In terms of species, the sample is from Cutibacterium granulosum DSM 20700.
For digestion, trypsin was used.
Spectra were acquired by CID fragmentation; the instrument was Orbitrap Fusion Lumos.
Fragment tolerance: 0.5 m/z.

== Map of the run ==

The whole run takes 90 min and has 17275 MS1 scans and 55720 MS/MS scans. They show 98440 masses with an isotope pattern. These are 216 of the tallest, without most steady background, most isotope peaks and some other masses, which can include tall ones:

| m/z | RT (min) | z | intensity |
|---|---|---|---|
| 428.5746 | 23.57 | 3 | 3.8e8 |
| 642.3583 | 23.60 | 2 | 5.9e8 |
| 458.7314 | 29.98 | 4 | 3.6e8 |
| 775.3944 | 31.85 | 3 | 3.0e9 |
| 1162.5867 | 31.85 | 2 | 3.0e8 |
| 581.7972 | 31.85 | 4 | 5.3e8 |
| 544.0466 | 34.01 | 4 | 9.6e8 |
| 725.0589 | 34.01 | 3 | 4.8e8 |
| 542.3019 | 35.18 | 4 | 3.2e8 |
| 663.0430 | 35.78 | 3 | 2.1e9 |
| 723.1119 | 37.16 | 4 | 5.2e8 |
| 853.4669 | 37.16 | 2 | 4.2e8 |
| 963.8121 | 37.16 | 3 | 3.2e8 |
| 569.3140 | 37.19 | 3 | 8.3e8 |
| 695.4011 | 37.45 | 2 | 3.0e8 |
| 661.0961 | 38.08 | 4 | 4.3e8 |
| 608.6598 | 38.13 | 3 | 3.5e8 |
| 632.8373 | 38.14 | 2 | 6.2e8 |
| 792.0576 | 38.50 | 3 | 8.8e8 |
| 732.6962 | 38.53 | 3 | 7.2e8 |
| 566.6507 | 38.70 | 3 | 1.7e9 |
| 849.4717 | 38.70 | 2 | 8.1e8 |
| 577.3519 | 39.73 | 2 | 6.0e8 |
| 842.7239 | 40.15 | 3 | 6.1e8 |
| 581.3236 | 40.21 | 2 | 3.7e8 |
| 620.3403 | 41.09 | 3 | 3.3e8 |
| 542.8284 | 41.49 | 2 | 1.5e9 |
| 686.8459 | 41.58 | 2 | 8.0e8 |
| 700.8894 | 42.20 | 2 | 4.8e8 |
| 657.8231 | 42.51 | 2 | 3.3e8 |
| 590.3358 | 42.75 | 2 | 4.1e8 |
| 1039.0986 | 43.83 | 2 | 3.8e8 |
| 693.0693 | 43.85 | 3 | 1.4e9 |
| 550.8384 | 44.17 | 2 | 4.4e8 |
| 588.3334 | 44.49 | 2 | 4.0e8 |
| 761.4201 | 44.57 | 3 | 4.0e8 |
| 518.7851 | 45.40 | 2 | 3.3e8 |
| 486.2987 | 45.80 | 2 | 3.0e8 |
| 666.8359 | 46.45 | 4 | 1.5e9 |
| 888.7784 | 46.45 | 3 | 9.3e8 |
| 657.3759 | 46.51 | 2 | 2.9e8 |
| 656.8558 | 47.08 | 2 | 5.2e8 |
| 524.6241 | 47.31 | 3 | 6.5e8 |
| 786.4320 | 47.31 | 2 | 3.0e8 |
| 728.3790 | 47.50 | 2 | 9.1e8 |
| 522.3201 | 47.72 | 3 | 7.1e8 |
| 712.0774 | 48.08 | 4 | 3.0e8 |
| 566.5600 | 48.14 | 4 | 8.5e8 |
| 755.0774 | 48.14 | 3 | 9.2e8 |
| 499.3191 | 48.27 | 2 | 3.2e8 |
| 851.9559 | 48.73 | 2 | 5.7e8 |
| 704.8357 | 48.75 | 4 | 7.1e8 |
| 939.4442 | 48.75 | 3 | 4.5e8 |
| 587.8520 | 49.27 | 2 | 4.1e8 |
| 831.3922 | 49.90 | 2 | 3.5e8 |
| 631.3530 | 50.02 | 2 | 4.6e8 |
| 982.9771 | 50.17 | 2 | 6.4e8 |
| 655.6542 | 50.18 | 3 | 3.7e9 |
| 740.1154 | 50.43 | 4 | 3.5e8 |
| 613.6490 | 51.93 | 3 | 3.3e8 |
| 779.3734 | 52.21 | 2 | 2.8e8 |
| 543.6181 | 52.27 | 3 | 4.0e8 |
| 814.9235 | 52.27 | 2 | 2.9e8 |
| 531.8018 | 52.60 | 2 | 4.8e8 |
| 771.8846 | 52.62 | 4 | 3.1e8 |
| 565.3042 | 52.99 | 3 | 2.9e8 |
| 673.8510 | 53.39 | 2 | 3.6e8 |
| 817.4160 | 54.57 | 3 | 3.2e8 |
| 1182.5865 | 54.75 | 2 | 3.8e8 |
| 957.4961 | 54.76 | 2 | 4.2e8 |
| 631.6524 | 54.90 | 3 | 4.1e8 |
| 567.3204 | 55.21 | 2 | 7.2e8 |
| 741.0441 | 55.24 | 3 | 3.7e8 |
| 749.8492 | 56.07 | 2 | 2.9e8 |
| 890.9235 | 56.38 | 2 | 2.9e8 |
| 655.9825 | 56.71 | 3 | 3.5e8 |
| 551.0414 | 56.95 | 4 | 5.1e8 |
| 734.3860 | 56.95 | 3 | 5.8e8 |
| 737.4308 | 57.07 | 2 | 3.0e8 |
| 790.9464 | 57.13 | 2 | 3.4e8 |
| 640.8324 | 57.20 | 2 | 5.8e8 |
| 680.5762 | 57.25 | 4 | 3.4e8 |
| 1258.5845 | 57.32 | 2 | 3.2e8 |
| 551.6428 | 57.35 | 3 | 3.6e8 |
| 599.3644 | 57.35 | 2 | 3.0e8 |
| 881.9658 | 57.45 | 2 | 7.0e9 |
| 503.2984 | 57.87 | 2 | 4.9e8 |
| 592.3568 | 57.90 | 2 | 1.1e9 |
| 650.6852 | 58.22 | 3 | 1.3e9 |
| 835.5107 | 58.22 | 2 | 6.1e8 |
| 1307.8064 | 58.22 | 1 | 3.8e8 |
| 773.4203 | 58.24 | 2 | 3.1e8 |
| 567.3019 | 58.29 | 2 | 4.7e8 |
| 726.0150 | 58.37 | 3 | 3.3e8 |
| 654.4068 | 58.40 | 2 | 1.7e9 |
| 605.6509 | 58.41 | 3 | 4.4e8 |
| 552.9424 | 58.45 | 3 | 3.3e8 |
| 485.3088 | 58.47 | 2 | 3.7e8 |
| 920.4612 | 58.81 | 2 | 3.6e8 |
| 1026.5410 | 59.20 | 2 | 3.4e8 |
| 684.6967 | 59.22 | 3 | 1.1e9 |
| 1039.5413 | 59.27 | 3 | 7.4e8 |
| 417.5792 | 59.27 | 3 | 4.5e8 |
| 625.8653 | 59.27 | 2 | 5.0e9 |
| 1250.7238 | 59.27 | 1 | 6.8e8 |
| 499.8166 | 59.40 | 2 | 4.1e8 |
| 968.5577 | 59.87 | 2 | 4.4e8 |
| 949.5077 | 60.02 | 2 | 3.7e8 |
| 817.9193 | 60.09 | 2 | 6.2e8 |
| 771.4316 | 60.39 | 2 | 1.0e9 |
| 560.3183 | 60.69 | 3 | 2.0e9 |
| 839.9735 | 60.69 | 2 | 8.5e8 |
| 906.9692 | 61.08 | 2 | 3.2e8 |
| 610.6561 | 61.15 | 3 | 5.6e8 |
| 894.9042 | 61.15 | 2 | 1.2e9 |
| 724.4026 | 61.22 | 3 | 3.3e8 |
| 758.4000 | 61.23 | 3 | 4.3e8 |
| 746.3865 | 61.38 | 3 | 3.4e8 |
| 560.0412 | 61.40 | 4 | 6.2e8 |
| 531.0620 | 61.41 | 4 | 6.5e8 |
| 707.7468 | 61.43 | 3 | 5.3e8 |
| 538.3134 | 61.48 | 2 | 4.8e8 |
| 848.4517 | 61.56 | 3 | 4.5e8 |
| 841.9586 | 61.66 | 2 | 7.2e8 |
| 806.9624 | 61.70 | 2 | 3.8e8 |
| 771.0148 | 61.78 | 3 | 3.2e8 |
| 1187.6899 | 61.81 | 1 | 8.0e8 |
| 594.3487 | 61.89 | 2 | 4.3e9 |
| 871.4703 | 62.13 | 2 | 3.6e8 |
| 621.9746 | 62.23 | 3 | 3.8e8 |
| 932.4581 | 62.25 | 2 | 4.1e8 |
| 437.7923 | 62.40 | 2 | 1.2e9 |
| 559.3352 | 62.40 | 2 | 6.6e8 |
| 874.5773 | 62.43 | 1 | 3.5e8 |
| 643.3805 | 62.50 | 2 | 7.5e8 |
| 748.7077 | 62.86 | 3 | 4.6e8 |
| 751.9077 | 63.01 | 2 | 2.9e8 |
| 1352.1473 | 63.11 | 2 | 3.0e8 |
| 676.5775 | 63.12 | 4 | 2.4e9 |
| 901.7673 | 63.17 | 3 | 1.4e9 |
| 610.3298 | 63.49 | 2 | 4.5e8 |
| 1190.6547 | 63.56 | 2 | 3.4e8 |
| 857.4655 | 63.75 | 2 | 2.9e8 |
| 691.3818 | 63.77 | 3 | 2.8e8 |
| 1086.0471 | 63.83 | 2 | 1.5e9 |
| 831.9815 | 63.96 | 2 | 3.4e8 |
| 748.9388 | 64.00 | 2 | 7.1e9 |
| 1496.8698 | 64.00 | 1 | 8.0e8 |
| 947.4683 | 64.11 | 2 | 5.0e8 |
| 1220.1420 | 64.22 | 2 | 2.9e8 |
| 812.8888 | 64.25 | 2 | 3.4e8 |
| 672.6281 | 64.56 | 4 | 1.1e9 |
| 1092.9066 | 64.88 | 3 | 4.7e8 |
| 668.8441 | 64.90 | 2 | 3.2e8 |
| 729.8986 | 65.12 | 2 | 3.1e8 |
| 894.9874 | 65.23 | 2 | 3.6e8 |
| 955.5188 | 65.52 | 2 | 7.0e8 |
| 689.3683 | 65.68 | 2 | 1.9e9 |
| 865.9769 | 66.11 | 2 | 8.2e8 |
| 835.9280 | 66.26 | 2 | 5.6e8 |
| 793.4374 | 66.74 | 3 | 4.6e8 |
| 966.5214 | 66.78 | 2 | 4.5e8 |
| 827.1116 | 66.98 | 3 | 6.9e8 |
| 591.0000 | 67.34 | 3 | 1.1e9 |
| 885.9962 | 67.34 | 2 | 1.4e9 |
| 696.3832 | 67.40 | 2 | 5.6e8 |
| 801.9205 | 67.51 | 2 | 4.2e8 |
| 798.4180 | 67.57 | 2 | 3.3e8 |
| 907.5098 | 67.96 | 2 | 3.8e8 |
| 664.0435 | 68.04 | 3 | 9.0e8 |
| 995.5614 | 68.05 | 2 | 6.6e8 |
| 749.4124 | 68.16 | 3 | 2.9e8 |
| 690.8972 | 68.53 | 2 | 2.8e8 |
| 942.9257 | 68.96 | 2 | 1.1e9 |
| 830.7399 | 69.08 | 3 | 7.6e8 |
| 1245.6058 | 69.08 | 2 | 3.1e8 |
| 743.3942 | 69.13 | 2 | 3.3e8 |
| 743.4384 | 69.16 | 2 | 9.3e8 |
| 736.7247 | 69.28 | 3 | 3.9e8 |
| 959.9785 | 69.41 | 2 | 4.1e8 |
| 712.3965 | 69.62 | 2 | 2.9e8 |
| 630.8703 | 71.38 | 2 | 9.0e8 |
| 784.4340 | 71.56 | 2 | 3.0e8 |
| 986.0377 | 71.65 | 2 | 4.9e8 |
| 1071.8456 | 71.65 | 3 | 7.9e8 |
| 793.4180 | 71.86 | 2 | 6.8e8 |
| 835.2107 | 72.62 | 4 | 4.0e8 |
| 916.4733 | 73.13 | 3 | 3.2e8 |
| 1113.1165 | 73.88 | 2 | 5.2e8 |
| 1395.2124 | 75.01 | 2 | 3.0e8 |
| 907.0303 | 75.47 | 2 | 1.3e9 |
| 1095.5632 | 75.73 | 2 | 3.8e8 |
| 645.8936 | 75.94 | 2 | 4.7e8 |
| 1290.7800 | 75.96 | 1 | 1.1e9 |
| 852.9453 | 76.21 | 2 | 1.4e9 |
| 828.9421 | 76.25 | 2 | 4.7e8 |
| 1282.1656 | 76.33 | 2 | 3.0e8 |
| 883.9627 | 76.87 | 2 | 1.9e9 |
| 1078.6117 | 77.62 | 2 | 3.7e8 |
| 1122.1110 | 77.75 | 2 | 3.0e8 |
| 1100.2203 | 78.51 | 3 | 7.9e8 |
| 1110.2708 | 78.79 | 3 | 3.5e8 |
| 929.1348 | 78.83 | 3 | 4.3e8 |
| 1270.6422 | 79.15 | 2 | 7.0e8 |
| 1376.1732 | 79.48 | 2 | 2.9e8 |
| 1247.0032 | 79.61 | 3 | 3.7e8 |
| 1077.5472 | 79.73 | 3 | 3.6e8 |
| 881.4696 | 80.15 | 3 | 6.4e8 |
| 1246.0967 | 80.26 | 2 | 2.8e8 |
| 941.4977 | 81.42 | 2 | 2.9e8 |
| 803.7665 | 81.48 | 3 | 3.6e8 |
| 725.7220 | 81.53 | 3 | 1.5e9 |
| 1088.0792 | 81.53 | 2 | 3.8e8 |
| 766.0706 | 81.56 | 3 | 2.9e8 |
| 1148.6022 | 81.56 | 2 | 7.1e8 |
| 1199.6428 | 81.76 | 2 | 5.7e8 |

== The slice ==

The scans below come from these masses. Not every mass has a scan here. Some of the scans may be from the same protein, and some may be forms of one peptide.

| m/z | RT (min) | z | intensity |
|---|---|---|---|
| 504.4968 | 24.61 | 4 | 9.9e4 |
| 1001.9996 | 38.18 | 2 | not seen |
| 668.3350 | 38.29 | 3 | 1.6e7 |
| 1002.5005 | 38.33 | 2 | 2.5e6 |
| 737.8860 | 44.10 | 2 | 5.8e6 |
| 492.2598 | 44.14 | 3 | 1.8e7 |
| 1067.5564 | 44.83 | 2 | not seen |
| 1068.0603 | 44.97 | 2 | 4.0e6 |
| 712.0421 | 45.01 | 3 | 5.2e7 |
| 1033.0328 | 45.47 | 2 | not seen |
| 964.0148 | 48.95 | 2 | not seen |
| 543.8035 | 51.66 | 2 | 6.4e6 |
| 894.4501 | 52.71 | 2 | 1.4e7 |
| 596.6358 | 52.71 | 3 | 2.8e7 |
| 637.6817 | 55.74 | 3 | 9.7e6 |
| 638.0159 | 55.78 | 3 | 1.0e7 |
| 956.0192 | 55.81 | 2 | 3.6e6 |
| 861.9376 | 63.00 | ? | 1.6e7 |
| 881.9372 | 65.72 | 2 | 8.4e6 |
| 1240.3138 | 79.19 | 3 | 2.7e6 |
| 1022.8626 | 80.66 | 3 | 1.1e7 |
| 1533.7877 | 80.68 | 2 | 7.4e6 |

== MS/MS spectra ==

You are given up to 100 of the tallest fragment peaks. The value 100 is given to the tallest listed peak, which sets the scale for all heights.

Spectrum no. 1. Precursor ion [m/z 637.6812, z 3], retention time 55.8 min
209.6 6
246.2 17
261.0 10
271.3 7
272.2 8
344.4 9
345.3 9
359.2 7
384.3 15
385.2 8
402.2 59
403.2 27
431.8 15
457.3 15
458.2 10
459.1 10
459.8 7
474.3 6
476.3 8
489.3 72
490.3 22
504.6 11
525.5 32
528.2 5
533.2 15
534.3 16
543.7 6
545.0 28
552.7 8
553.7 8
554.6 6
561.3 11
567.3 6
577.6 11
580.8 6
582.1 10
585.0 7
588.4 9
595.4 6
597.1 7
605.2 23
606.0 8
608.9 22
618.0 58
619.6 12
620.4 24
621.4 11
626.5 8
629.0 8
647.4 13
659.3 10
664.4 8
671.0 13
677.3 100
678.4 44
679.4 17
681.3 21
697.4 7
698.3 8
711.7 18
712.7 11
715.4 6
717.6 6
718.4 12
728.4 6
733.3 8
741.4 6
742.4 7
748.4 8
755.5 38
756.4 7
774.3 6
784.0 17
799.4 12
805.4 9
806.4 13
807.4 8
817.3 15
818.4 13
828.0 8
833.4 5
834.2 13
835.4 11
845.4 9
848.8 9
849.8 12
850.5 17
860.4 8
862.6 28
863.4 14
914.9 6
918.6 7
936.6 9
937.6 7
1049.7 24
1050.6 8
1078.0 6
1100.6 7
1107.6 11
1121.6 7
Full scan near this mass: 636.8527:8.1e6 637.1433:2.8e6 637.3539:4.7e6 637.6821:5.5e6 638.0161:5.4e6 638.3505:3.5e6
What each peak is: y2 +AR at 246.2 | y3 +V at 345.3 | y4 +G at 402.2 | y5 +S at 489.3 | y6 +M at 620.4 | y7 +G at 677.3 | y8 +A at 748.4 | y9 +G at 805.4 | y10 +G at 862.6 | y10++ at 431.8 | b3 +TIG at 272.2 | b9 at 936.6 | b10 +I at 1049.7 | b10++ at 525.5 | b13++ +GGA at 618.0 | b16++ +GMS at 755.5 | b17++ +G at 784.0 | b18++ +V at 833.4 | y4-H2O at 384.3 | y7-H2O at 659.3 | b9-H2O at 918.6 | b11-H2O++ at 545.0 | y5 13C at 490.3 | y6 13C at 621.4 | y7 13C at 678.4 | y10 13C at 863.4 | b9 13C at 937.6 | b10 13C at 1050.6
Top candidate: TIGPVHFIAIGGAGMSGVAR (prob. 0.99)

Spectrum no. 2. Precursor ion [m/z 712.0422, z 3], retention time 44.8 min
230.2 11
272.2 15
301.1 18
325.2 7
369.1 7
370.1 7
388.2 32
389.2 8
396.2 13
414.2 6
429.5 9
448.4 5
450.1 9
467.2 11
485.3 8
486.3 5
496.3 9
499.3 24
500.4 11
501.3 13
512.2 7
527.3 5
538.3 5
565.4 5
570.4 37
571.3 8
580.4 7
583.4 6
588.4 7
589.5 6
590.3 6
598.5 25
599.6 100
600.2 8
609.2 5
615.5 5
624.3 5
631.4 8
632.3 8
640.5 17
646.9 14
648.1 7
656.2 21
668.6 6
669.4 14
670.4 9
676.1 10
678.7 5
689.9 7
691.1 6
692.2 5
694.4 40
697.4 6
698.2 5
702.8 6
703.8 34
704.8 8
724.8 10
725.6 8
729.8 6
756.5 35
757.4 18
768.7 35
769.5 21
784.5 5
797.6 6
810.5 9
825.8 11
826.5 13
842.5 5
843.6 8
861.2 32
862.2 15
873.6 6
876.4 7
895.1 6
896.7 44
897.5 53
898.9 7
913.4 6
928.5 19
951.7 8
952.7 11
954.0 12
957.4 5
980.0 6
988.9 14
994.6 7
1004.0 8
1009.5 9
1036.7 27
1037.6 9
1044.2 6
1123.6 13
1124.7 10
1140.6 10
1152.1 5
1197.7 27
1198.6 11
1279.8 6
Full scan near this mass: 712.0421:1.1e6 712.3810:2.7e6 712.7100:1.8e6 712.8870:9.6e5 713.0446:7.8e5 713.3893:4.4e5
What each peak is: y5 at 499.3 | y6 +A at 570.4 | y7 +V at 669.4 | y8 +S at 756.5 | y13++ at 646.9 | y14++ +L at 703.8 | y15++ +M at 768.7 | y16++ +L at 825.8 | y17++ +A at 861.2 | y18++ +A at 896.7 | y20++ +AL at 988.9 | b3 +SAA at 230.2 | b6 +LAA at 485.3 | b9 +LML at 842.5 | b13 at 1279.8 | b13++ at 640.5 | b14++ +V at 689.9 | b19++ at 897.5 | b21++ +HG at 994.6 | y14-H2O++ at 694.4 | b4-H2O at 325.2 | b5-H2O at 396.2 | b6-H2O at 467.2 | y6 13C at 571.3 | y8 13C at 757.4
Top candidate: SAALAALMLDHQGVSVAGTHGK (prob. 0.99)

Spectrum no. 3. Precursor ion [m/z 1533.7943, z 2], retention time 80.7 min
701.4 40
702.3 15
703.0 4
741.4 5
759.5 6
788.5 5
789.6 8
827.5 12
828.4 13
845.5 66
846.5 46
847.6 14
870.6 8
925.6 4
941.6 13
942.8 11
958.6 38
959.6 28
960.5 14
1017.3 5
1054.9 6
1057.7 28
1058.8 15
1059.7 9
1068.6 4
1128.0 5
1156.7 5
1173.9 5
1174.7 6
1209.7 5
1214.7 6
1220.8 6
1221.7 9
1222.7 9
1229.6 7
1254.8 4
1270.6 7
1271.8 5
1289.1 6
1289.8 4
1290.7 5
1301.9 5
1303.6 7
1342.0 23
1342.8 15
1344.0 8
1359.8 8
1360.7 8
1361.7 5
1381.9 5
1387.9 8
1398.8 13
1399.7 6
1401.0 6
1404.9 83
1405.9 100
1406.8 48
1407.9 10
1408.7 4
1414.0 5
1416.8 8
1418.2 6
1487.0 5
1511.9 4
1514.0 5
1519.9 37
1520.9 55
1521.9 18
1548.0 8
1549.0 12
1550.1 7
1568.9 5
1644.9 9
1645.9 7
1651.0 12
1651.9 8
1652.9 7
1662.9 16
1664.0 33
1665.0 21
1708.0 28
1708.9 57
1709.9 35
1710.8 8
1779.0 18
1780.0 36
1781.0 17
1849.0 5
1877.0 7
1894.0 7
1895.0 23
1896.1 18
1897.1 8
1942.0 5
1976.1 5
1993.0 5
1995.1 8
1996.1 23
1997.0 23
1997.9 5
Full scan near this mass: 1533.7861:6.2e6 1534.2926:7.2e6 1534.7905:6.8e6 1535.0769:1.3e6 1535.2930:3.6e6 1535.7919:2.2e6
What each peak is: y7 at 701.4 | y8 +S at 788.5 | y9 +G at 845.5 | y10 +I at 958.6 | y11 +V at 1057.7 | y12 +Y at 1220.8 | y14 +PS at 1404.9 | y15 +D at 1519.9 | y16 +M at 1651.0 | y17 +G at 1708.0 | y18 +A at 1779.0 | y19 +D at 1894.0 | y20 +T at 1995.1 | b8 at 759.5 | b10 +SI at 959.6 | b12 +LT at 1173.9 | b14 +DA at 1359.8 | b15 +G at 1416.8 | b16 +M at 1548.0 | b17 +D at 1662.9 | y9-H2O at 827.5 | y13-H2O at 1289.8 | y13-NH3 at 1290.7 | y14-NH3 at 1387.9 | y19-NH3 at 1877.0 | b8-H2O at 741.4 | b12-NH3 at 1156.7 | b15-H2O at 1398.8 | b17-H2O at 1644.9 | b9-H2O or y9-NH3 at 828.4 | b10-H2O or y10-NH3 at 941.6 | y7 13C at 702.3 | b10 13C at 960.5 | y11 13C at 1058.8 | b14 13C at 1360.7 | b15-H2O 13C at 1399.7 | b17-H2O 13C at 1645.9 | y16 13C at 1651.9
Top candidate: TTTSAIIASILTDAGMDPSYVIGSPLATSGR (prob. 0.99)

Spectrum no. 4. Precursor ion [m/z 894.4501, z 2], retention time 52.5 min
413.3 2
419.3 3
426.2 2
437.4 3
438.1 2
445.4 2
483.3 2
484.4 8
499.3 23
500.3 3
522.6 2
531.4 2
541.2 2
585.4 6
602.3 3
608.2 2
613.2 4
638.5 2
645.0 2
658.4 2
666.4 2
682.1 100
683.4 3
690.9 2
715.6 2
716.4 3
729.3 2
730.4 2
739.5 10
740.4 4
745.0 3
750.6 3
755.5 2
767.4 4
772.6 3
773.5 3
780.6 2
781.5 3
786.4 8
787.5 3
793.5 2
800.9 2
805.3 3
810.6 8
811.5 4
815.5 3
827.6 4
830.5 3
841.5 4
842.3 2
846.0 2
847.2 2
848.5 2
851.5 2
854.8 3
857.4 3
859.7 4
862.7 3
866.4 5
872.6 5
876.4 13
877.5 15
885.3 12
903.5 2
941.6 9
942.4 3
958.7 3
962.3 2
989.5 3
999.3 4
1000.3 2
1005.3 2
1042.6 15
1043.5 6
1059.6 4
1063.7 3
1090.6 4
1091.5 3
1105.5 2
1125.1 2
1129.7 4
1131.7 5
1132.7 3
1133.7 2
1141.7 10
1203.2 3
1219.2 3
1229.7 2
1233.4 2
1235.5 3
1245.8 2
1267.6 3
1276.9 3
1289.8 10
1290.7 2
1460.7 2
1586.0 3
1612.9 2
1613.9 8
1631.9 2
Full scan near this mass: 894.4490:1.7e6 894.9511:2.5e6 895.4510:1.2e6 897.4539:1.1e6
What each peak is: y4 at 499.3 | y7 +ATR at 827.6 | y8 +M at 958.7 | y9 +T at 1059.6 | y12++ +GFV at 682.1 | b3 +YFD at 426.2 | b4 +G at 483.3 | b6 +FV at 729.3 | b7 +T at 830.5 | b11 at 1289.8 | b14 +PQV at 1613.9 | y5-NH3 at 638.5 | y7-NH3 at 810.6 | y8-NH3 at 941.6 | y9-NH3 at 1042.6 | y10-NH3 at 1141.7 | y13-NH3 at 1460.7 | a5 at 602.3 | y6-NH3 or y13++ at 739.5 | p-H2O++ at 885.3 | y4 13C at 500.3 | y7-NH3 13C at 811.5 | y9-NH3 13C at 1043.5 | b11 13C at 1290.7
Top candidate: YFDGFVTMATRPQVR (prob. 0.99)

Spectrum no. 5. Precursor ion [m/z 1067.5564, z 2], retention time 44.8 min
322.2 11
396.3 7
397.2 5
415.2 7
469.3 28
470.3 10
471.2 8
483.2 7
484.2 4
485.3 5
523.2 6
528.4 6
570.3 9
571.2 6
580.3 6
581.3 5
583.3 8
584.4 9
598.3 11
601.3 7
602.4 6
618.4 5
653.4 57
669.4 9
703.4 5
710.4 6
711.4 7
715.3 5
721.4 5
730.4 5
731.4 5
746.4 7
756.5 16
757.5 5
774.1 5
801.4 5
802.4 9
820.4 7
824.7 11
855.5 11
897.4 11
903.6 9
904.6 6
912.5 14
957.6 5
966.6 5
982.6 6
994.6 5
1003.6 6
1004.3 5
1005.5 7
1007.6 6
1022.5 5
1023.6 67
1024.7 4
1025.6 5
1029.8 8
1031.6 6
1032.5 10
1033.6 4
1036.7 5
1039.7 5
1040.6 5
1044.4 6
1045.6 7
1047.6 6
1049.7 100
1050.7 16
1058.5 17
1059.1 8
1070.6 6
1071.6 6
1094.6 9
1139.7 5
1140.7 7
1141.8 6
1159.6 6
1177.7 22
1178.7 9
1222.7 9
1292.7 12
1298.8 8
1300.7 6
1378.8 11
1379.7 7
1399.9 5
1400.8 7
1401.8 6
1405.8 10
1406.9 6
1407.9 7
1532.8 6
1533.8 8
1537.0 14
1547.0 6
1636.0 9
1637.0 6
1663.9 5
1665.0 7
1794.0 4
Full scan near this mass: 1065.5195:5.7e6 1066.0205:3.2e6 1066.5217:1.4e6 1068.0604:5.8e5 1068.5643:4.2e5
Same neutral mass as scan 2, in a different charge state and at about the same time. The peaks in common include that scan's b6, b19++, y6, y7 and y8.
What each peak is: y6 at 570.3 | y7 +V at 669.4 | y8 +S at 756.5 | y9 +V at 855.5 | y10 +G at 912.5 | y11 +Q at 1040.6 | y12 +H at 1177.7 | y13 +D at 1292.7 | y14 +L at 1405.8 | y15 +M at 1537.0 | b6 at 485.3 | b7 +L at 598.3 | b10 +MLD at 957.6 | b11 +H at 1094.6 | b12 +Q at 1222.7 | b14 +GV at 1378.8 | b17 +SVA at 1636.0 | b19 +GT at 1794.0 | b19++ at 897.4 | y11-H2O at 1022.5 | y12-H2O at 1159.6 | b5-H2O at 396.3 | b8-H2O at 711.4 | b9-H2O at 824.7 | b16-H2O at 1547.0 | a18 at 1665.0 | y11-NH3 or y21++ at 1023.6 | p-H2O++ at 1058.5 | y8 13C at 757.5 | y12 13C at 1178.7 | b14 13C at 1379.7 | y14 13C at 1406.9 | b17 13C at 1637.0
Top candidate: SAALAALMLDHQGVSVAGTHGK (prob. 0.99)

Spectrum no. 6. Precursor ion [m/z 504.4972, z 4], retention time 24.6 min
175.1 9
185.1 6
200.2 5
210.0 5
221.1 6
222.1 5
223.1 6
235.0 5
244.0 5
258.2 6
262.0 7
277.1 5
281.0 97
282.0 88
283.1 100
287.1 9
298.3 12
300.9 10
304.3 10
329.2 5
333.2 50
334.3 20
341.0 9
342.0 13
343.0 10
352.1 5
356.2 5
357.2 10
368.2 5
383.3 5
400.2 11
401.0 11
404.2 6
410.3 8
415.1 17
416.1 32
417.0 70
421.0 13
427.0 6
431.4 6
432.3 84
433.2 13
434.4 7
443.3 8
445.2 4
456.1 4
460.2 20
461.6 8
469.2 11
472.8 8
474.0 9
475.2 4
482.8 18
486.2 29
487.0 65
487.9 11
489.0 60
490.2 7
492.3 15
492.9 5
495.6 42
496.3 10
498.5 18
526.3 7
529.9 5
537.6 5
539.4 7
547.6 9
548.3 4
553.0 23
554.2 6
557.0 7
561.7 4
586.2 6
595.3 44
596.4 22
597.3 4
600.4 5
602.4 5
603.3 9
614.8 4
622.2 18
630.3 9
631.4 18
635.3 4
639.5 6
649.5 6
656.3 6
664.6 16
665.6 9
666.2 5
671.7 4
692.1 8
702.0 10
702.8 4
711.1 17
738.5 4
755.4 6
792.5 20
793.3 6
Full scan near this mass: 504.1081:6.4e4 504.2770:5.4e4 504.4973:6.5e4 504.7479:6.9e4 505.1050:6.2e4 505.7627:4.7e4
What each peak is: y2 +DK at 262.0 | y3 +A at 333.2 | y4 +V at 432.3 | y5 +Y at 595.3 | y5++ at 298.3 | y6 +C(+57.02) at 755.4 | b6 at 635.3 | b9++ +LSH at 487.0 | b14++ at 711.1 | b15++ +Y at 792.5 | b14-H2O++ at 702.0 | y4 13C at 433.2 | y5 13C at 596.4
Top candidate: LVHDAVLSHGGSSC(+57.02)YVADK (prob. 0.25)

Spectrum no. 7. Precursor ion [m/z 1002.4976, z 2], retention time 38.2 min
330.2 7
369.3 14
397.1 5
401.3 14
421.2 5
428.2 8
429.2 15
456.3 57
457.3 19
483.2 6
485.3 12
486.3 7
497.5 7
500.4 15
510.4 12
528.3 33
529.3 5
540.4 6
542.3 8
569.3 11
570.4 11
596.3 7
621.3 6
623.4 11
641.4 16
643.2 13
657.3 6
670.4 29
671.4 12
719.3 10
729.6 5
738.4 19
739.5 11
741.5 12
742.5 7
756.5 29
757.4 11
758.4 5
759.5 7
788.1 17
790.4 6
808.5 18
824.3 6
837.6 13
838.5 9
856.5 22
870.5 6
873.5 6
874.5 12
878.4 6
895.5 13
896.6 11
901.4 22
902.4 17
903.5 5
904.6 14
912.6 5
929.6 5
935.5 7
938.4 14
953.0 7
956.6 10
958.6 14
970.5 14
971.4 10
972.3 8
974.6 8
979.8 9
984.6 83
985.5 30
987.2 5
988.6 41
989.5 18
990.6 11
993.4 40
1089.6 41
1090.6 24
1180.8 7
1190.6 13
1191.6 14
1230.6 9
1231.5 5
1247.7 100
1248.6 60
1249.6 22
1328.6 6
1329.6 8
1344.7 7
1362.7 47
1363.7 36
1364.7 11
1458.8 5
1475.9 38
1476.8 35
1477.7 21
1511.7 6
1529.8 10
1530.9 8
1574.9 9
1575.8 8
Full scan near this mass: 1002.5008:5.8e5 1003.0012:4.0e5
What each peak is: y3 +HGR at 369.3 | y4 +S at 456.3 | y5 +I at 569.3 | y6 +T at 670.4 | y7 +A at 741.5 | y8 +C(+57.02) at 901.4 | y9 +S at 988.6 | y10 +T at 1089.6 | y11 +T at 1190.6 | y12 +G at 1247.7 | y13 +D at 1362.7 | y14 +L at 1475.9 | y15 +V at 1574.9 | y15++ at 788.1 | y16++ +V at 837.6 | b3 +LTD at 330.2 | b4 +V at 429.2 | b5 +V at 528.3 | b6 +L at 641.4 | b7 +D at 756.5 | y9-H2O at 970.5 | y12-NH3 at 1230.6 | y13-H2O at 1344.7 | y14-NH3 at 1458.8 | b5-H2O at 510.4 | b6-H2O at 623.4 | b15-H2O at 1529.8 | a4 at 401.3 | a5 at 500.4 | b7-H2O or y14++ at 738.4 | p-H2O++ at 993.4 | y4 13C at 457.3 | b5 13C at 529.3 | y6 13C at 671.4 | y7 13C at 742.5 | b7 13C at 757.4 | y9-H2O 13C at 971.4 | y9 13C at 989.5 | y10 13C at 1090.6 | y12-NH3 13C at 1231.5 | y12 13C at 1248.6 | y13 13C at 1363.7 | y14 13C at 1476.8 | b15-H2O 13C at 1530.9 | y15 13C at 1575.8
Top candidate: LTDVVLDGTTSC(+57.02)ATISHGR picked at isotope +1 (prob. 0.99)

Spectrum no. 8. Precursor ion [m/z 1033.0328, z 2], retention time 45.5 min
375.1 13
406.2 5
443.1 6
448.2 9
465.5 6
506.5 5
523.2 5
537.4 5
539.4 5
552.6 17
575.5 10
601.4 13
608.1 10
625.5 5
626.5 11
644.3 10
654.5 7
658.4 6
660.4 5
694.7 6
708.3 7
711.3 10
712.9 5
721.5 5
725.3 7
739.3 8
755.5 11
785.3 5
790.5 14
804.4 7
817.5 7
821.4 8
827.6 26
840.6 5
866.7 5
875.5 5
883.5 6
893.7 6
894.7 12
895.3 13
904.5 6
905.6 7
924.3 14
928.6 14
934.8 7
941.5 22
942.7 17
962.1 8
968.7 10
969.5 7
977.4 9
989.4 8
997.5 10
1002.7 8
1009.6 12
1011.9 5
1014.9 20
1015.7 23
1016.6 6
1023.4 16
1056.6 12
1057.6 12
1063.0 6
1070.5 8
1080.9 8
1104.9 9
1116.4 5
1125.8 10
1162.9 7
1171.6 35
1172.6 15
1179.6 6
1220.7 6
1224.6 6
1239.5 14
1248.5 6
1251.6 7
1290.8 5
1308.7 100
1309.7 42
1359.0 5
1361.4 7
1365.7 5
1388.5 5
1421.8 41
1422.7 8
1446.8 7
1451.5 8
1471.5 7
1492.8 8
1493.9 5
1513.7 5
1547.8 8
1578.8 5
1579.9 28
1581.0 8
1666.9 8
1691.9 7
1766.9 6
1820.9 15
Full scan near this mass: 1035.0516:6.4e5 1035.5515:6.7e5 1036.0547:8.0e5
What each peak is: y3 +EAR at 375.1 | y5 +LL at 601.4 | y7 +PE at 827.6 | y8 +N at 941.5 | y9 +D at 1056.6 | y10 +D at 1171.6 | y11 +H at 1308.7 | y12 +I at 1421.8 | y13 +A at 1492.8 | y14 +S at 1579.9 | y14++ at 790.5 | y15 +S at 1666.9 | y16++ +V at 883.5 | b7 at 644.3 | b9 +IH at 894.7 | b10 +D at 1009.6 | b7-H2O at 626.5 | b12-H2O at 1220.7 | b14-H2O at 1446.8 | y8 13C at 942.7 | y10 13C at 1172.6 | y11 13C at 1309.7 | y12 13C at 1422.7 | y13 13C at 1493.9 | y14 13C at 1581.0
Top candidate: TVVVSSAIHDDNPELLEAR (prob. 0.99)

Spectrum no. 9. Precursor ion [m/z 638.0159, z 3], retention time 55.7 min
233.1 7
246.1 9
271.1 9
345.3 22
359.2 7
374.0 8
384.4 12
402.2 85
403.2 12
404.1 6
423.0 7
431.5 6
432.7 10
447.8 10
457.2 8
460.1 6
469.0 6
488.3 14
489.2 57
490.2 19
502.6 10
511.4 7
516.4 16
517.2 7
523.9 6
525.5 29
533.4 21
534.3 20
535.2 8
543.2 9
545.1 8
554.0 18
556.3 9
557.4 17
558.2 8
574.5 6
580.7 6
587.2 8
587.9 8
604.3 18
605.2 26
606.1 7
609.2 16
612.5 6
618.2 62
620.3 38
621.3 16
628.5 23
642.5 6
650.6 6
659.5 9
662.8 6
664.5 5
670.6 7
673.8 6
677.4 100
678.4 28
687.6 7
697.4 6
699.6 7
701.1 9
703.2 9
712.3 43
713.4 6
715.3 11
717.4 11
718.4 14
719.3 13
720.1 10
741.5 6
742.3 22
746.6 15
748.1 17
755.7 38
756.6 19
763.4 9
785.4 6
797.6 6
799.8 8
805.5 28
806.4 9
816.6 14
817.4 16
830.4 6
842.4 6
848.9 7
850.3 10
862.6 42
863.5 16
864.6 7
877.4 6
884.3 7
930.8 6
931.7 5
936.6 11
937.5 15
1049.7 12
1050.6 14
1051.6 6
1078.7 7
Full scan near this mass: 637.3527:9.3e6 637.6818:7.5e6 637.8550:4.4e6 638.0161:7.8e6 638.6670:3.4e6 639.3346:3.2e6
What each peak is: y2 +AR at 246.1 | y3 +V at 345.3 | y4 +G at 402.2 | y5 +S at 489.2 | y6 +M at 620.3 | y7 +G at 677.4 | y9 +GA at 805.5 | y10 +G at 862.6 | y11++ +I at 488.3 | y12++ +A at 523.9 | y18++ at 848.9 | y19+++ +I at 604.3 | b6 at 605.2 | b9 +FIA at 936.6 | b10 +I at 1049.7 | b10++ at 525.5 | b11++ +G at 554.0 | b13++ +GA at 618.2 | b15++ +GM at 712.3 | b16++ +S at 755.7 | b11-H2O++ at 545.1 | b16-H2O++ at 746.6 | y4 13C at 403.2 | y5 13C at 490.2 | b6 13C at 606.1 | y6 13C at 621.3 | y7 13C at 678.4 | y9 13C at 806.4 | y10 13C at 863.5
Top candidate: TIGPVHFIAIGGAGMSGVAR picked at isotope +1 (prob. 0.99)

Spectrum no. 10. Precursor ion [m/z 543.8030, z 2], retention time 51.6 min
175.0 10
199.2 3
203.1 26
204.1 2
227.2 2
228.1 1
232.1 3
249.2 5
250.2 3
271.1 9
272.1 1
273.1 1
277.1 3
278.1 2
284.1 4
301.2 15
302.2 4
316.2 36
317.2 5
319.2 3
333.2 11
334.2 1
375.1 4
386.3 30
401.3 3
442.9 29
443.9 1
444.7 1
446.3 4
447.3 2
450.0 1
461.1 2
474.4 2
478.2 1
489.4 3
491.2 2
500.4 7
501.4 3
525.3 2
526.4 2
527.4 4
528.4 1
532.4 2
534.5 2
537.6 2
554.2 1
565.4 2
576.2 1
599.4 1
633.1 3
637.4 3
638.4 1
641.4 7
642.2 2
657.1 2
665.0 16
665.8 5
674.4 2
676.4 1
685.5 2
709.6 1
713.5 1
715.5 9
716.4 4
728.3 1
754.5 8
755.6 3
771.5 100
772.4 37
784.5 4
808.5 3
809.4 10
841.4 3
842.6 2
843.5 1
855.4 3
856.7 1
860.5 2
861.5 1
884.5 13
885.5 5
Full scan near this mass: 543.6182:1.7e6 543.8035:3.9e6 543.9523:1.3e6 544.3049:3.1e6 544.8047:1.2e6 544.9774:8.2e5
What each peak is: y2 +GR at 232.1 | y3 +T at 333.2 | y4 +L at 446.3 | y7 +PEV at 771.5 | y7++ at 386.3 | y8 +L at 884.5 | y8++ at 442.9 | b2 +AM at 203.1 | b3 +L at 316.2 | b6 +PEV at 641.4 | b8 +LT at 855.4 | y5-H2O at 527.4 | y1 or a2 at 175.0 | y4 13C at 447.3 | b6 13C at 642.2 | y7 13C at 772.4 | y8 13C at 885.5
Top candidate: AMLPEVLTGR (prob. 0.99)

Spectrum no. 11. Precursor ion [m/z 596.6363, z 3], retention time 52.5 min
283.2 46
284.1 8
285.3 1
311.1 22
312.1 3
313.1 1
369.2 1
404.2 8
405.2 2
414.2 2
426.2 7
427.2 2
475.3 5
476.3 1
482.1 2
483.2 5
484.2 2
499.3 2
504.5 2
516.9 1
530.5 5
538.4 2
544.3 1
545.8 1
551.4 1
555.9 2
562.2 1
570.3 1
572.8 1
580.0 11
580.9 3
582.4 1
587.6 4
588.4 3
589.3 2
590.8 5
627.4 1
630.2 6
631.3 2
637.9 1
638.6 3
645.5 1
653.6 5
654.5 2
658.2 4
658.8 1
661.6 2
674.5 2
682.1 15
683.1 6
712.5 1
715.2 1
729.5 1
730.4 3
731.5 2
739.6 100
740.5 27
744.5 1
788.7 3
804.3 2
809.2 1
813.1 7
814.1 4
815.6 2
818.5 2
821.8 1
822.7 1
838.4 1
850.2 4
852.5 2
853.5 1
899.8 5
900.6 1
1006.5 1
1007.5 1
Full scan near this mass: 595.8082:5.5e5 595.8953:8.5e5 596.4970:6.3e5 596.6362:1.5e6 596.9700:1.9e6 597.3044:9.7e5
Same neutral mass as scan 4, in a different charge state and at about the same time. Recurring here: scan 4's b3, b4 and y12++.
What each peak is: y9++ at 530.5 | y10++ +V at 580.0 | y11++ +F at 653.6 | y12++ +G at 682.1 | y13++ +D at 739.6 | y14++ +F at 813.1 | b2 +YF at 311.1 | b3 +D at 426.2 | b4 +G at 483.2 | b5 +F at 630.2 | a2 at 283.2 | p-H2O+++ at 590.8 | b3 13C at 427.2 | b4 13C at 484.2 | b5 13C at 631.3
Top candidate: YFDGFVTMATRPQVR (prob. 0.99)

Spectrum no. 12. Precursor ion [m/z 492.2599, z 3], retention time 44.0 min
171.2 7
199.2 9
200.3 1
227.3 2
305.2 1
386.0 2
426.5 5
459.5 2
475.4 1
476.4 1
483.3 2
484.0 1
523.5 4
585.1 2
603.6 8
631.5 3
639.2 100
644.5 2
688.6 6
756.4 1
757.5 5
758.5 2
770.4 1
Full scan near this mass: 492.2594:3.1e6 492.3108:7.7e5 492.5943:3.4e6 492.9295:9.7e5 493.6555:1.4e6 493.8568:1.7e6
What each peak is: y6 at 770.4 | y8++ +FQ at 523.5 | y9++ +C(+57.02) at 603.6 | y10++ +A at 639.2 | y10+++ at 426.5 | y11++ +V at 688.6 | b2 +VV at 199.2 | a2 at 171.2
Top candidate: VVAC(+57.02)FQPHLFTR (prob. 0.90)

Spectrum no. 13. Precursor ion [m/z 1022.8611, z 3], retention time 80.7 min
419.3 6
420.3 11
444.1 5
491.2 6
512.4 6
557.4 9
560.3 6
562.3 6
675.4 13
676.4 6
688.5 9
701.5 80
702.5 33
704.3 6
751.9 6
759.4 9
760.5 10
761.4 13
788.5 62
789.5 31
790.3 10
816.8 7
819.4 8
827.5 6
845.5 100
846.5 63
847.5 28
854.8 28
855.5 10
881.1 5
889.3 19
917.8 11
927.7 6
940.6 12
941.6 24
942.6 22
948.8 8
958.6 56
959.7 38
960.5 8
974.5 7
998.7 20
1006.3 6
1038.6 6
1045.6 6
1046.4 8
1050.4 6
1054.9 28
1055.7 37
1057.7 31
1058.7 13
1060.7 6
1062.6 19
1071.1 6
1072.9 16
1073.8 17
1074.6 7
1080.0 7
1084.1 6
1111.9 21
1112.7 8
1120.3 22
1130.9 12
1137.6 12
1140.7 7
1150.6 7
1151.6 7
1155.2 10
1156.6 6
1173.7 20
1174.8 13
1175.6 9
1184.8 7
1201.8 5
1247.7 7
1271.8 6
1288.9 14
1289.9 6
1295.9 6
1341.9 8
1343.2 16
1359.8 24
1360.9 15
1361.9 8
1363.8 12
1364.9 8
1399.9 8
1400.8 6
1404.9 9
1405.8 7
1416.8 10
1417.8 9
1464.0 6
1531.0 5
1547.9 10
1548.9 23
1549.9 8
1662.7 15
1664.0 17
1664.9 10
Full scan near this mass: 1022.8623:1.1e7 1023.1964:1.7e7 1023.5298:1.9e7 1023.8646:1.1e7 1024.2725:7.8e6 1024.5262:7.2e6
The same neutral mass as scan 3, at another charge and at about the same time. Shared peaks include that scan's b16, b17, y7, y8, y9, y10, y11 and y14.
What each peak is: y4 at 420.3 | y5 +A at 491.2 | y7 +PL at 701.5 | y8 +S at 788.5 | y9 +G at 845.5 | y10 +I at 958.6 | y11 +V at 1057.7 | y14 +PSY at 1404.9 | y15++ +D at 760.5 | y17++ +GM at 854.8 | b7 at 688.5 | b8 +A at 759.4 | b12 at 1173.7 | b14 +DA at 1359.8 | b15 +G at 1416.8 | b16 +M at 1547.9 | b17 +D at 1662.7 | b22++ at 1111.9 | b26++ at 1288.9 | y9-H2O at 827.5 | y10-H2O at 940.6 | b6-H2O at 557.4 | b14-H2O at 1341.9 | b10-H2O or y10-NH3 at 941.6 | y7 13C at 702.5 | y8 13C at 789.5 | y11 13C at 1058.7 | b12 13C at 1174.8 | b14 13C at 1360.9 | y14 13C at 1405.8 | b15 13C at 1417.8
Top candidate: TTTSAIIASILTDAGMDPSYVIGSPLATSGR (prob. 0.99)

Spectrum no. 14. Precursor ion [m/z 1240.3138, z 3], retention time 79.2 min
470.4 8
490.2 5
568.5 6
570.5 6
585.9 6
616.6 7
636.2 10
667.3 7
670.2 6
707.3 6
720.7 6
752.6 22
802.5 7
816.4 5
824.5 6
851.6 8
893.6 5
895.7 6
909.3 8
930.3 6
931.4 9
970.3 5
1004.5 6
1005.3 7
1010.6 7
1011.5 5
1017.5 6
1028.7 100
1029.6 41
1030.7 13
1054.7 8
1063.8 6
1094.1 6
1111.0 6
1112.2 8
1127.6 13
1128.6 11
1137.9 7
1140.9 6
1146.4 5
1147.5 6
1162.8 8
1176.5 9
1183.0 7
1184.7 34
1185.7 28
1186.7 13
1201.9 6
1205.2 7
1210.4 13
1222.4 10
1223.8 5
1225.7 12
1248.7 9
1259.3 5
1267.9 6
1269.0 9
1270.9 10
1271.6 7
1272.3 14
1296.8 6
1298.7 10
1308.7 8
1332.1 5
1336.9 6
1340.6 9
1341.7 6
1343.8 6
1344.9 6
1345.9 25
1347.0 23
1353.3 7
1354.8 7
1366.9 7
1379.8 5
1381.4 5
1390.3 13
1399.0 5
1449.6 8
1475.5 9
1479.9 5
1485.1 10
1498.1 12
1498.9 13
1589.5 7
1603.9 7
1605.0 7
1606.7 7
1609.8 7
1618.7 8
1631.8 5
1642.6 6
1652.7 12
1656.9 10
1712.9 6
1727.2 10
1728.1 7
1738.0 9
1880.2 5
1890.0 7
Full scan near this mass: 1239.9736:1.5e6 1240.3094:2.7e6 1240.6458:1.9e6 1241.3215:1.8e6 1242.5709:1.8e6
What each peak is: y6 at 616.6 | y8 +AD at 802.5 | y9 +E at 931.4 | y10 +P at 1028.7 | y11 +V at 1127.6 | y12 +G at 1184.7 | y34++ at 1738.0 | b4 at 470.4 | b8 at 851.6 | b17 at 1727.2 | b18 +Y at 1890.0 | y10-H2O at 1010.6 | y15-H2O at 1479.9 | b11-H2O at 1223.8 | b29-H2O++ at 1485.1 | y29++ or y15 at 1498.1 | y10-H2O 13C at 1011.5 | y10 13C at 1029.6 | y12 13C at 1185.7 | b17 13C at 1728.1
Top candidate: LELNVPGQYNLSNAAAAYC(+57.02)AVSLLGVPEADVLAGTR picked at isotope +2 (prob. 0.75); or LELNVPGQYNLSN(+0.98)AAAAYC(+57.02)AVSLLGVPEADVLAGTR picked at isotope +1 (prob. 0.05)
The 1 Da shift has two readings: isotope or deamidation.

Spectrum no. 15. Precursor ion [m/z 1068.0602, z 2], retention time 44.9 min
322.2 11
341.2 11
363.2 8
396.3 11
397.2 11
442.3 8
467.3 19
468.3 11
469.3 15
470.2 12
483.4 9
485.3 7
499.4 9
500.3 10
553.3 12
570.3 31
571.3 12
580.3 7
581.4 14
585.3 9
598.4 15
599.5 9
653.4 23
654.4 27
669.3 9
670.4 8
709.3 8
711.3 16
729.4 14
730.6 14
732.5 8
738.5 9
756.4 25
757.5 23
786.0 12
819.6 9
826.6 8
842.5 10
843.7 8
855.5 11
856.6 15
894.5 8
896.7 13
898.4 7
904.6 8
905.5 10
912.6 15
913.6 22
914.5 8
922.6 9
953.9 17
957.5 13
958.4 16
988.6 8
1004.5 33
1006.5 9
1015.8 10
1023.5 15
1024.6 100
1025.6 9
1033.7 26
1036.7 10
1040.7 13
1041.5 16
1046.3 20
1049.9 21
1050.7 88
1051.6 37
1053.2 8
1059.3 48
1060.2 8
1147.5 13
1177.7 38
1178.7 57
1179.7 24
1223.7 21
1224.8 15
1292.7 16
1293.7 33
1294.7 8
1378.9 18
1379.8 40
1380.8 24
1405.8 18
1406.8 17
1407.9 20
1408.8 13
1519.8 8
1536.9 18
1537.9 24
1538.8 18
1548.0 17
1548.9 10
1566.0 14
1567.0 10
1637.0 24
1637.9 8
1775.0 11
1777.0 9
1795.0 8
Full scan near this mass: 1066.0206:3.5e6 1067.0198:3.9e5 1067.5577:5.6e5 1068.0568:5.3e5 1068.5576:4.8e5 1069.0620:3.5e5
Against scan 2, the neutral mass is about 1.00 Da heavier. Shared peaks include that scan's b6, b9, y5, y6 and y8.
What each peak is: y3 +HGK at 341.2 | y4 +T at 442.3 | y5 +G at 499.4 | y6 +A at 570.3 | y8 +SV at 756.4 | y9 +V at 855.5 | y10 +G at 912.6 | y11 +Q(+0.98) at 1041.5 | y12 +H at 1178.7 | y13 +D at 1293.7 | y14 +L at 1406.8 | y15 +M at 1537.9 | y21++ at 1024.6 | b6 at 485.3 | b7 +L at 598.4 | b8 +M at 729.4 | b9 +L at 842.5 | b10 +D at 957.5 | b12 +HQ(+0.98) at 1223.7 | b14 +GV at 1379.8 | b16 +SV at 1566.0 | b17 +A at 1637.0 | b19 +GT at 1795.0 | y6-NH3 at 553.3 | y8-H2O at 738.5 | y10-H2O at 894.5 | y15-H2O at 1519.8 | y18-H2O at 1775.0 | b5-H2O at 396.3 | b6-H2O at 467.3 | b7-H2O at 580.3 | b16-H2O at 1548.0 | b19-H2O at 1777.0 | p-H2O++ at 1059.3 | y6 13C at 571.3 | y12 13C at 1179.7 | b12 13C at 1224.8 | y13 13C at 1294.7 | b14 13C at 1380.8 | y15 13C at 1538.8 | b16-H2O 13C at 1548.9 | b16 13C at 1567.0 | b17 13C at 1637.9
Top candidate: SAALAALMLDHQ(+0.98)GVSVAGTHGK (prob. 0.50); or SAALAALMLDHQGVSVAGTHGK picked at isotope +1 (prob. 0.40)
The 1 Da shift has two readings: isotope or deamidation.

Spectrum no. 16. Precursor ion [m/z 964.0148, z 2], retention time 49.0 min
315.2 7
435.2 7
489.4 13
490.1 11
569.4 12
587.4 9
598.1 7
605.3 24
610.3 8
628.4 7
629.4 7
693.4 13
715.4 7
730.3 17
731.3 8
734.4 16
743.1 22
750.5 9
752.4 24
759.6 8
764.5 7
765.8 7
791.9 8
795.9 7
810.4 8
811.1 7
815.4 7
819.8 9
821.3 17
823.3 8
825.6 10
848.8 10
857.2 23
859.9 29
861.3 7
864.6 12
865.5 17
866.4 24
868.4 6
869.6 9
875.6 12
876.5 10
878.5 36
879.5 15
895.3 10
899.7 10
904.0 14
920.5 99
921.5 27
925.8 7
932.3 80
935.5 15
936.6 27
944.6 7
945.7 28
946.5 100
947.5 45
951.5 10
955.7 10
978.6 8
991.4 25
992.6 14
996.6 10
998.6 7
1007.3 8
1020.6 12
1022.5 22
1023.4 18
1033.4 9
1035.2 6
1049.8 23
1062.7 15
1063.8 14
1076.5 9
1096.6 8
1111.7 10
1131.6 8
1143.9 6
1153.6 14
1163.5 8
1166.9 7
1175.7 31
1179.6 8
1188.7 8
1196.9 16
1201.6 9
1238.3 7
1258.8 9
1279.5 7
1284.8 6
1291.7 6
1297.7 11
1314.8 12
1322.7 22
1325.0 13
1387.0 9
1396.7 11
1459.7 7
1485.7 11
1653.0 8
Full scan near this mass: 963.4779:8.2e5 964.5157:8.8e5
Against scan 1, this peptide measures about 15.99 Da heavier. Shared peaks include that scan's b9, b10 and y5. Moved by the same mass: scan 1's y7 to 693.4, y8 to 764.5, y9 to 821.3, y10 to 878.5.
What each peak is: y5 at 489.4 | y7 +GM(+15.99) at 693.4 | y8 +A at 764.5 | y9 +G at 821.3 | y10 +G at 878.5 | y11 +I at 991.4 | y12 +A at 1062.7 | y13 +I at 1175.7 | y14 +F at 1322.7 | y15 +H at 1459.7 | y15++ at 730.3 | y18++ +GPV at 857.2 | b6 at 605.3 | b7 +F at 752.4 | b8 +I at 865.5 | b9 +A at 936.6 | b10 +I at 1049.8 | b12 +GG at 1163.5 | b14 +AG at 1291.7 | y10-NH3 at 861.3 | b6-H2O at 587.4 | b7-H2O at 734.4 | y10 13C at 879.5 | y11 13C at 992.6
Top candidate: TIGPVHFIAIGGAGM(+15.99)SGVAR (prob. 0.99)

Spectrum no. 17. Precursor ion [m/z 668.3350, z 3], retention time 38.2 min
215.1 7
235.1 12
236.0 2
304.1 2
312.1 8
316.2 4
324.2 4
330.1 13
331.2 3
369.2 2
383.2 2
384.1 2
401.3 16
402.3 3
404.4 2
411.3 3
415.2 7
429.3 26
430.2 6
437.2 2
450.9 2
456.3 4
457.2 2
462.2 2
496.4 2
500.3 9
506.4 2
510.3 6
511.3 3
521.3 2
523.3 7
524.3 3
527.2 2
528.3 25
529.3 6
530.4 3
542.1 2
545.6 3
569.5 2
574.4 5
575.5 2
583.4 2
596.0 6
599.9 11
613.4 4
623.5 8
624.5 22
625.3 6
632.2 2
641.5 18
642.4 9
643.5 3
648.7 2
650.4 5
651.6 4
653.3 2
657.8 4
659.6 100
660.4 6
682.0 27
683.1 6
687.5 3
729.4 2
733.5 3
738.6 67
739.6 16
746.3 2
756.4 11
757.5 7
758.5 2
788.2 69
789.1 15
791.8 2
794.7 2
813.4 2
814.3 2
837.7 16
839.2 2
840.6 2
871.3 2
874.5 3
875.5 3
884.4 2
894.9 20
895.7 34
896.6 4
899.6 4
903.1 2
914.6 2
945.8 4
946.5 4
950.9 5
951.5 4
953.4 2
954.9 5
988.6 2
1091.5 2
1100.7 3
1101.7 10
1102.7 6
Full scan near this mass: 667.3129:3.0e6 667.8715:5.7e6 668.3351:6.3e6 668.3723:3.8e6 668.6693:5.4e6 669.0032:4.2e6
What each peak is: y4 at 456.3 | y5 +I at 569.5 | y9 at 988.6 | y12++ +GTT at 624.5 | y13++ +D at 682.0 | y14++ +L at 738.6 | y15++ +V at 788.2 | y16++ +V at 837.7 | y17++ +D at 894.9 | b3 +LTD at 330.1 | b4 +V at 429.3 | b5 +V at 528.3 | b6 +L at 641.5 | b7 +D at 756.4 | b8 +G at 813.4 | b3-H2O at 312.1 | b4-H2O at 411.3 | b5-H2O at 510.3 | a4 at 401.3 | a5 at 500.3 | b4 13C at 430.2 | b5-H2O 13C at 511.3 | b5 13C at 529.3 | b6 13C at 642.4 | b7 13C at 757.5
Top candidate: LTDVVLDGTTSC(+57.02)ATISHGR (prob. 0.99)

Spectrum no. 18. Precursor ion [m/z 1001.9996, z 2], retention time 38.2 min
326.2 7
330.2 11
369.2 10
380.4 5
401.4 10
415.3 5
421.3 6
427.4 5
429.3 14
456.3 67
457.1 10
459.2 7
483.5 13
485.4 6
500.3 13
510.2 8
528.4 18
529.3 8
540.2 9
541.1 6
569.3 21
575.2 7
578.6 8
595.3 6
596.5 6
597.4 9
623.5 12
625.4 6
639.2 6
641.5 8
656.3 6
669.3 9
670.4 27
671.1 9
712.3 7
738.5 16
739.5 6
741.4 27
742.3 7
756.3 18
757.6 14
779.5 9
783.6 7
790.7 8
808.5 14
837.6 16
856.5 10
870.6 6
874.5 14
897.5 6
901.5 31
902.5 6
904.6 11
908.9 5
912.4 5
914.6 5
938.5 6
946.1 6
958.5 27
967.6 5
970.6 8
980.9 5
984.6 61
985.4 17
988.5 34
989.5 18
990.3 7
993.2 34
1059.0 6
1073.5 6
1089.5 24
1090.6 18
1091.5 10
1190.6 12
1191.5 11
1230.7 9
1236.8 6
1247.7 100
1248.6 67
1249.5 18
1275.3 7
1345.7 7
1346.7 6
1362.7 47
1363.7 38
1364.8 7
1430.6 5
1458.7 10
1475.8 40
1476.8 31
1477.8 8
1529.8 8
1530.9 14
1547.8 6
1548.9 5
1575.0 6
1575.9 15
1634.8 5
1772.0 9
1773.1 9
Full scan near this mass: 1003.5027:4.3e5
The same neutral mass as scan 17, in a different charge state and at about the same time. The peaks in common include that scan's b4, b5, b6, b7, y4, y5, y9 and y16++.
What each peak is: y3 +HGR at 369.2 | y4 +S at 456.3 | y5 +I at 569.3 | y6 +T at 670.4 | y7 +A at 741.4 | y8 +C(+57.02) at 901.5 | y9 +S at 988.5 | y10 +T at 1089.5 | y11 +T at 1190.6 | y12 +G at 1247.7 | y13 +D at 1362.7 | y14 +L at 1475.8 | y16++ +VV at 837.6 | b3 +LTD at 330.2 | b4 +V at 429.3 | b5 +V at 528.4 | b6 +L at 641.5 | b7 +D at 756.3 | b9 +GT at 914.6 | b15 at 1547.8 | b16 +S at 1634.8 | b17 +H at 1772.0 | y9-H2O at 970.6 | y13-NH3 at 1345.7 | y14-NH3 at 1458.7 | b5-H2O at 510.2 | b6-H2O at 623.5 | b9-NH3 at 897.5 | b15-H2O at 1529.8 | a5 at 500.3 | y14++ or b7-H2O at 738.5 | p-H2O++ at 993.2 | y4 13C at 457.1 | b5 13C at 529.3 | y7 13C at 742.3 | y8 13C at 902.5 | y9 13C at 989.5 | y10 13C at 1090.6 | y11 13C at 1191.5 | y12 13C at 1248.6 | y13-NH3 13C at 1346.7 | y13 13C at 1363.7 | y14 13C at 1476.8 | b15 13C at 1548.9 | b17 13C at 1773.1
Top candidate: LTDVVLDGTTSC(+57.02)ATISHGR (prob. 0.99)

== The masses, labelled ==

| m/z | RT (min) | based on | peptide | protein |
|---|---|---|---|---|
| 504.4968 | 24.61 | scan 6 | LVHDAVLSHGGSSC(+57.02)YVADK (only a guess) | murC, if the peptide is right |
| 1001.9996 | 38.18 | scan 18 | LTDVVLDGTTSC(+57.02)ATISHGR | murC |
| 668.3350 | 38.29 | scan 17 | LTDVVLDGTTSC(+57.02)ATISHGR | murC |
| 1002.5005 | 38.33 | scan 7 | LTDVVLDGTTSC(+57.02)ATISHGR picked at isotope +1 | murC |
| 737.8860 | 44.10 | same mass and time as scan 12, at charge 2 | VVAC(+57.02)FQPHLFTR | murC |
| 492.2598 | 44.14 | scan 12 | VVAC(+57.02)FQPHLFTR | murC |
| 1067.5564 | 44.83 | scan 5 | SAALAALMLDHQGVSVAGTHGK | murC |
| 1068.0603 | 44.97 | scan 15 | SAALAALMLDHQ(+0.98)GVSVAGTHGK (uncertain) | murC |
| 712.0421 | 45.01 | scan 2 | SAALAALMLDHQGVSVAGTHGK | murC |
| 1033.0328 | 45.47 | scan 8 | TVVVSSAIHDDNPELLEAR | murC |
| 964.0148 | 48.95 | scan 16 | TIGPVHFIAIGGAGM(+15.99)SGVAR | murC |
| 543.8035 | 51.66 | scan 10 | AMLPEVLTGR | murC |
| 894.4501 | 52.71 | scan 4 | YFDGFVTMATRPQVR | murC |
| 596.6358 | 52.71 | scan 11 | YFDGFVTMATRPQVR | murC |
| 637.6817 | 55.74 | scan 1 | TIGPVHFIAIGGAGMSGVAR | murC |
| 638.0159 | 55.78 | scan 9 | TIGPVHFIAIGGAGMSGVAR picked at isotope +1 | murC |
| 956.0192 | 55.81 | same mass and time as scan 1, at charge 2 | TIGPVHFIAIGGAGMSGVAR | murC |
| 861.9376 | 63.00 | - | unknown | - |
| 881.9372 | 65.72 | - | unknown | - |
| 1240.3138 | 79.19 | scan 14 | LELNVPGQYNLSNAAAAYC(+57.02)AVSLLGVPEADVLAGTR picked at isotope +2 (uncertain) | murC |
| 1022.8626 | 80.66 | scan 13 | TTTSAIIASILTDAGMDPSYVIGSPLATSGR | murC |
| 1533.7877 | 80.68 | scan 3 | TTTSAIIASILTDAGMDPSYVIGSPLATSGR | murC |

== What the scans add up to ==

- Scans 1, 2, 3, 4, 5, 7, 8, 9, 10, 11, 12, 13, 14, 15, 16, 17 and 18: 9 peptides of UDP-N-acetylmuramate--L-alanine ligase (murC, U1GH24). These scans cover residues 14-33, 77-95, 105-157, 205-219, 258-276, 281-316, 363-374 and 431-440 of its 471 residues. Scan 6 may belong here too.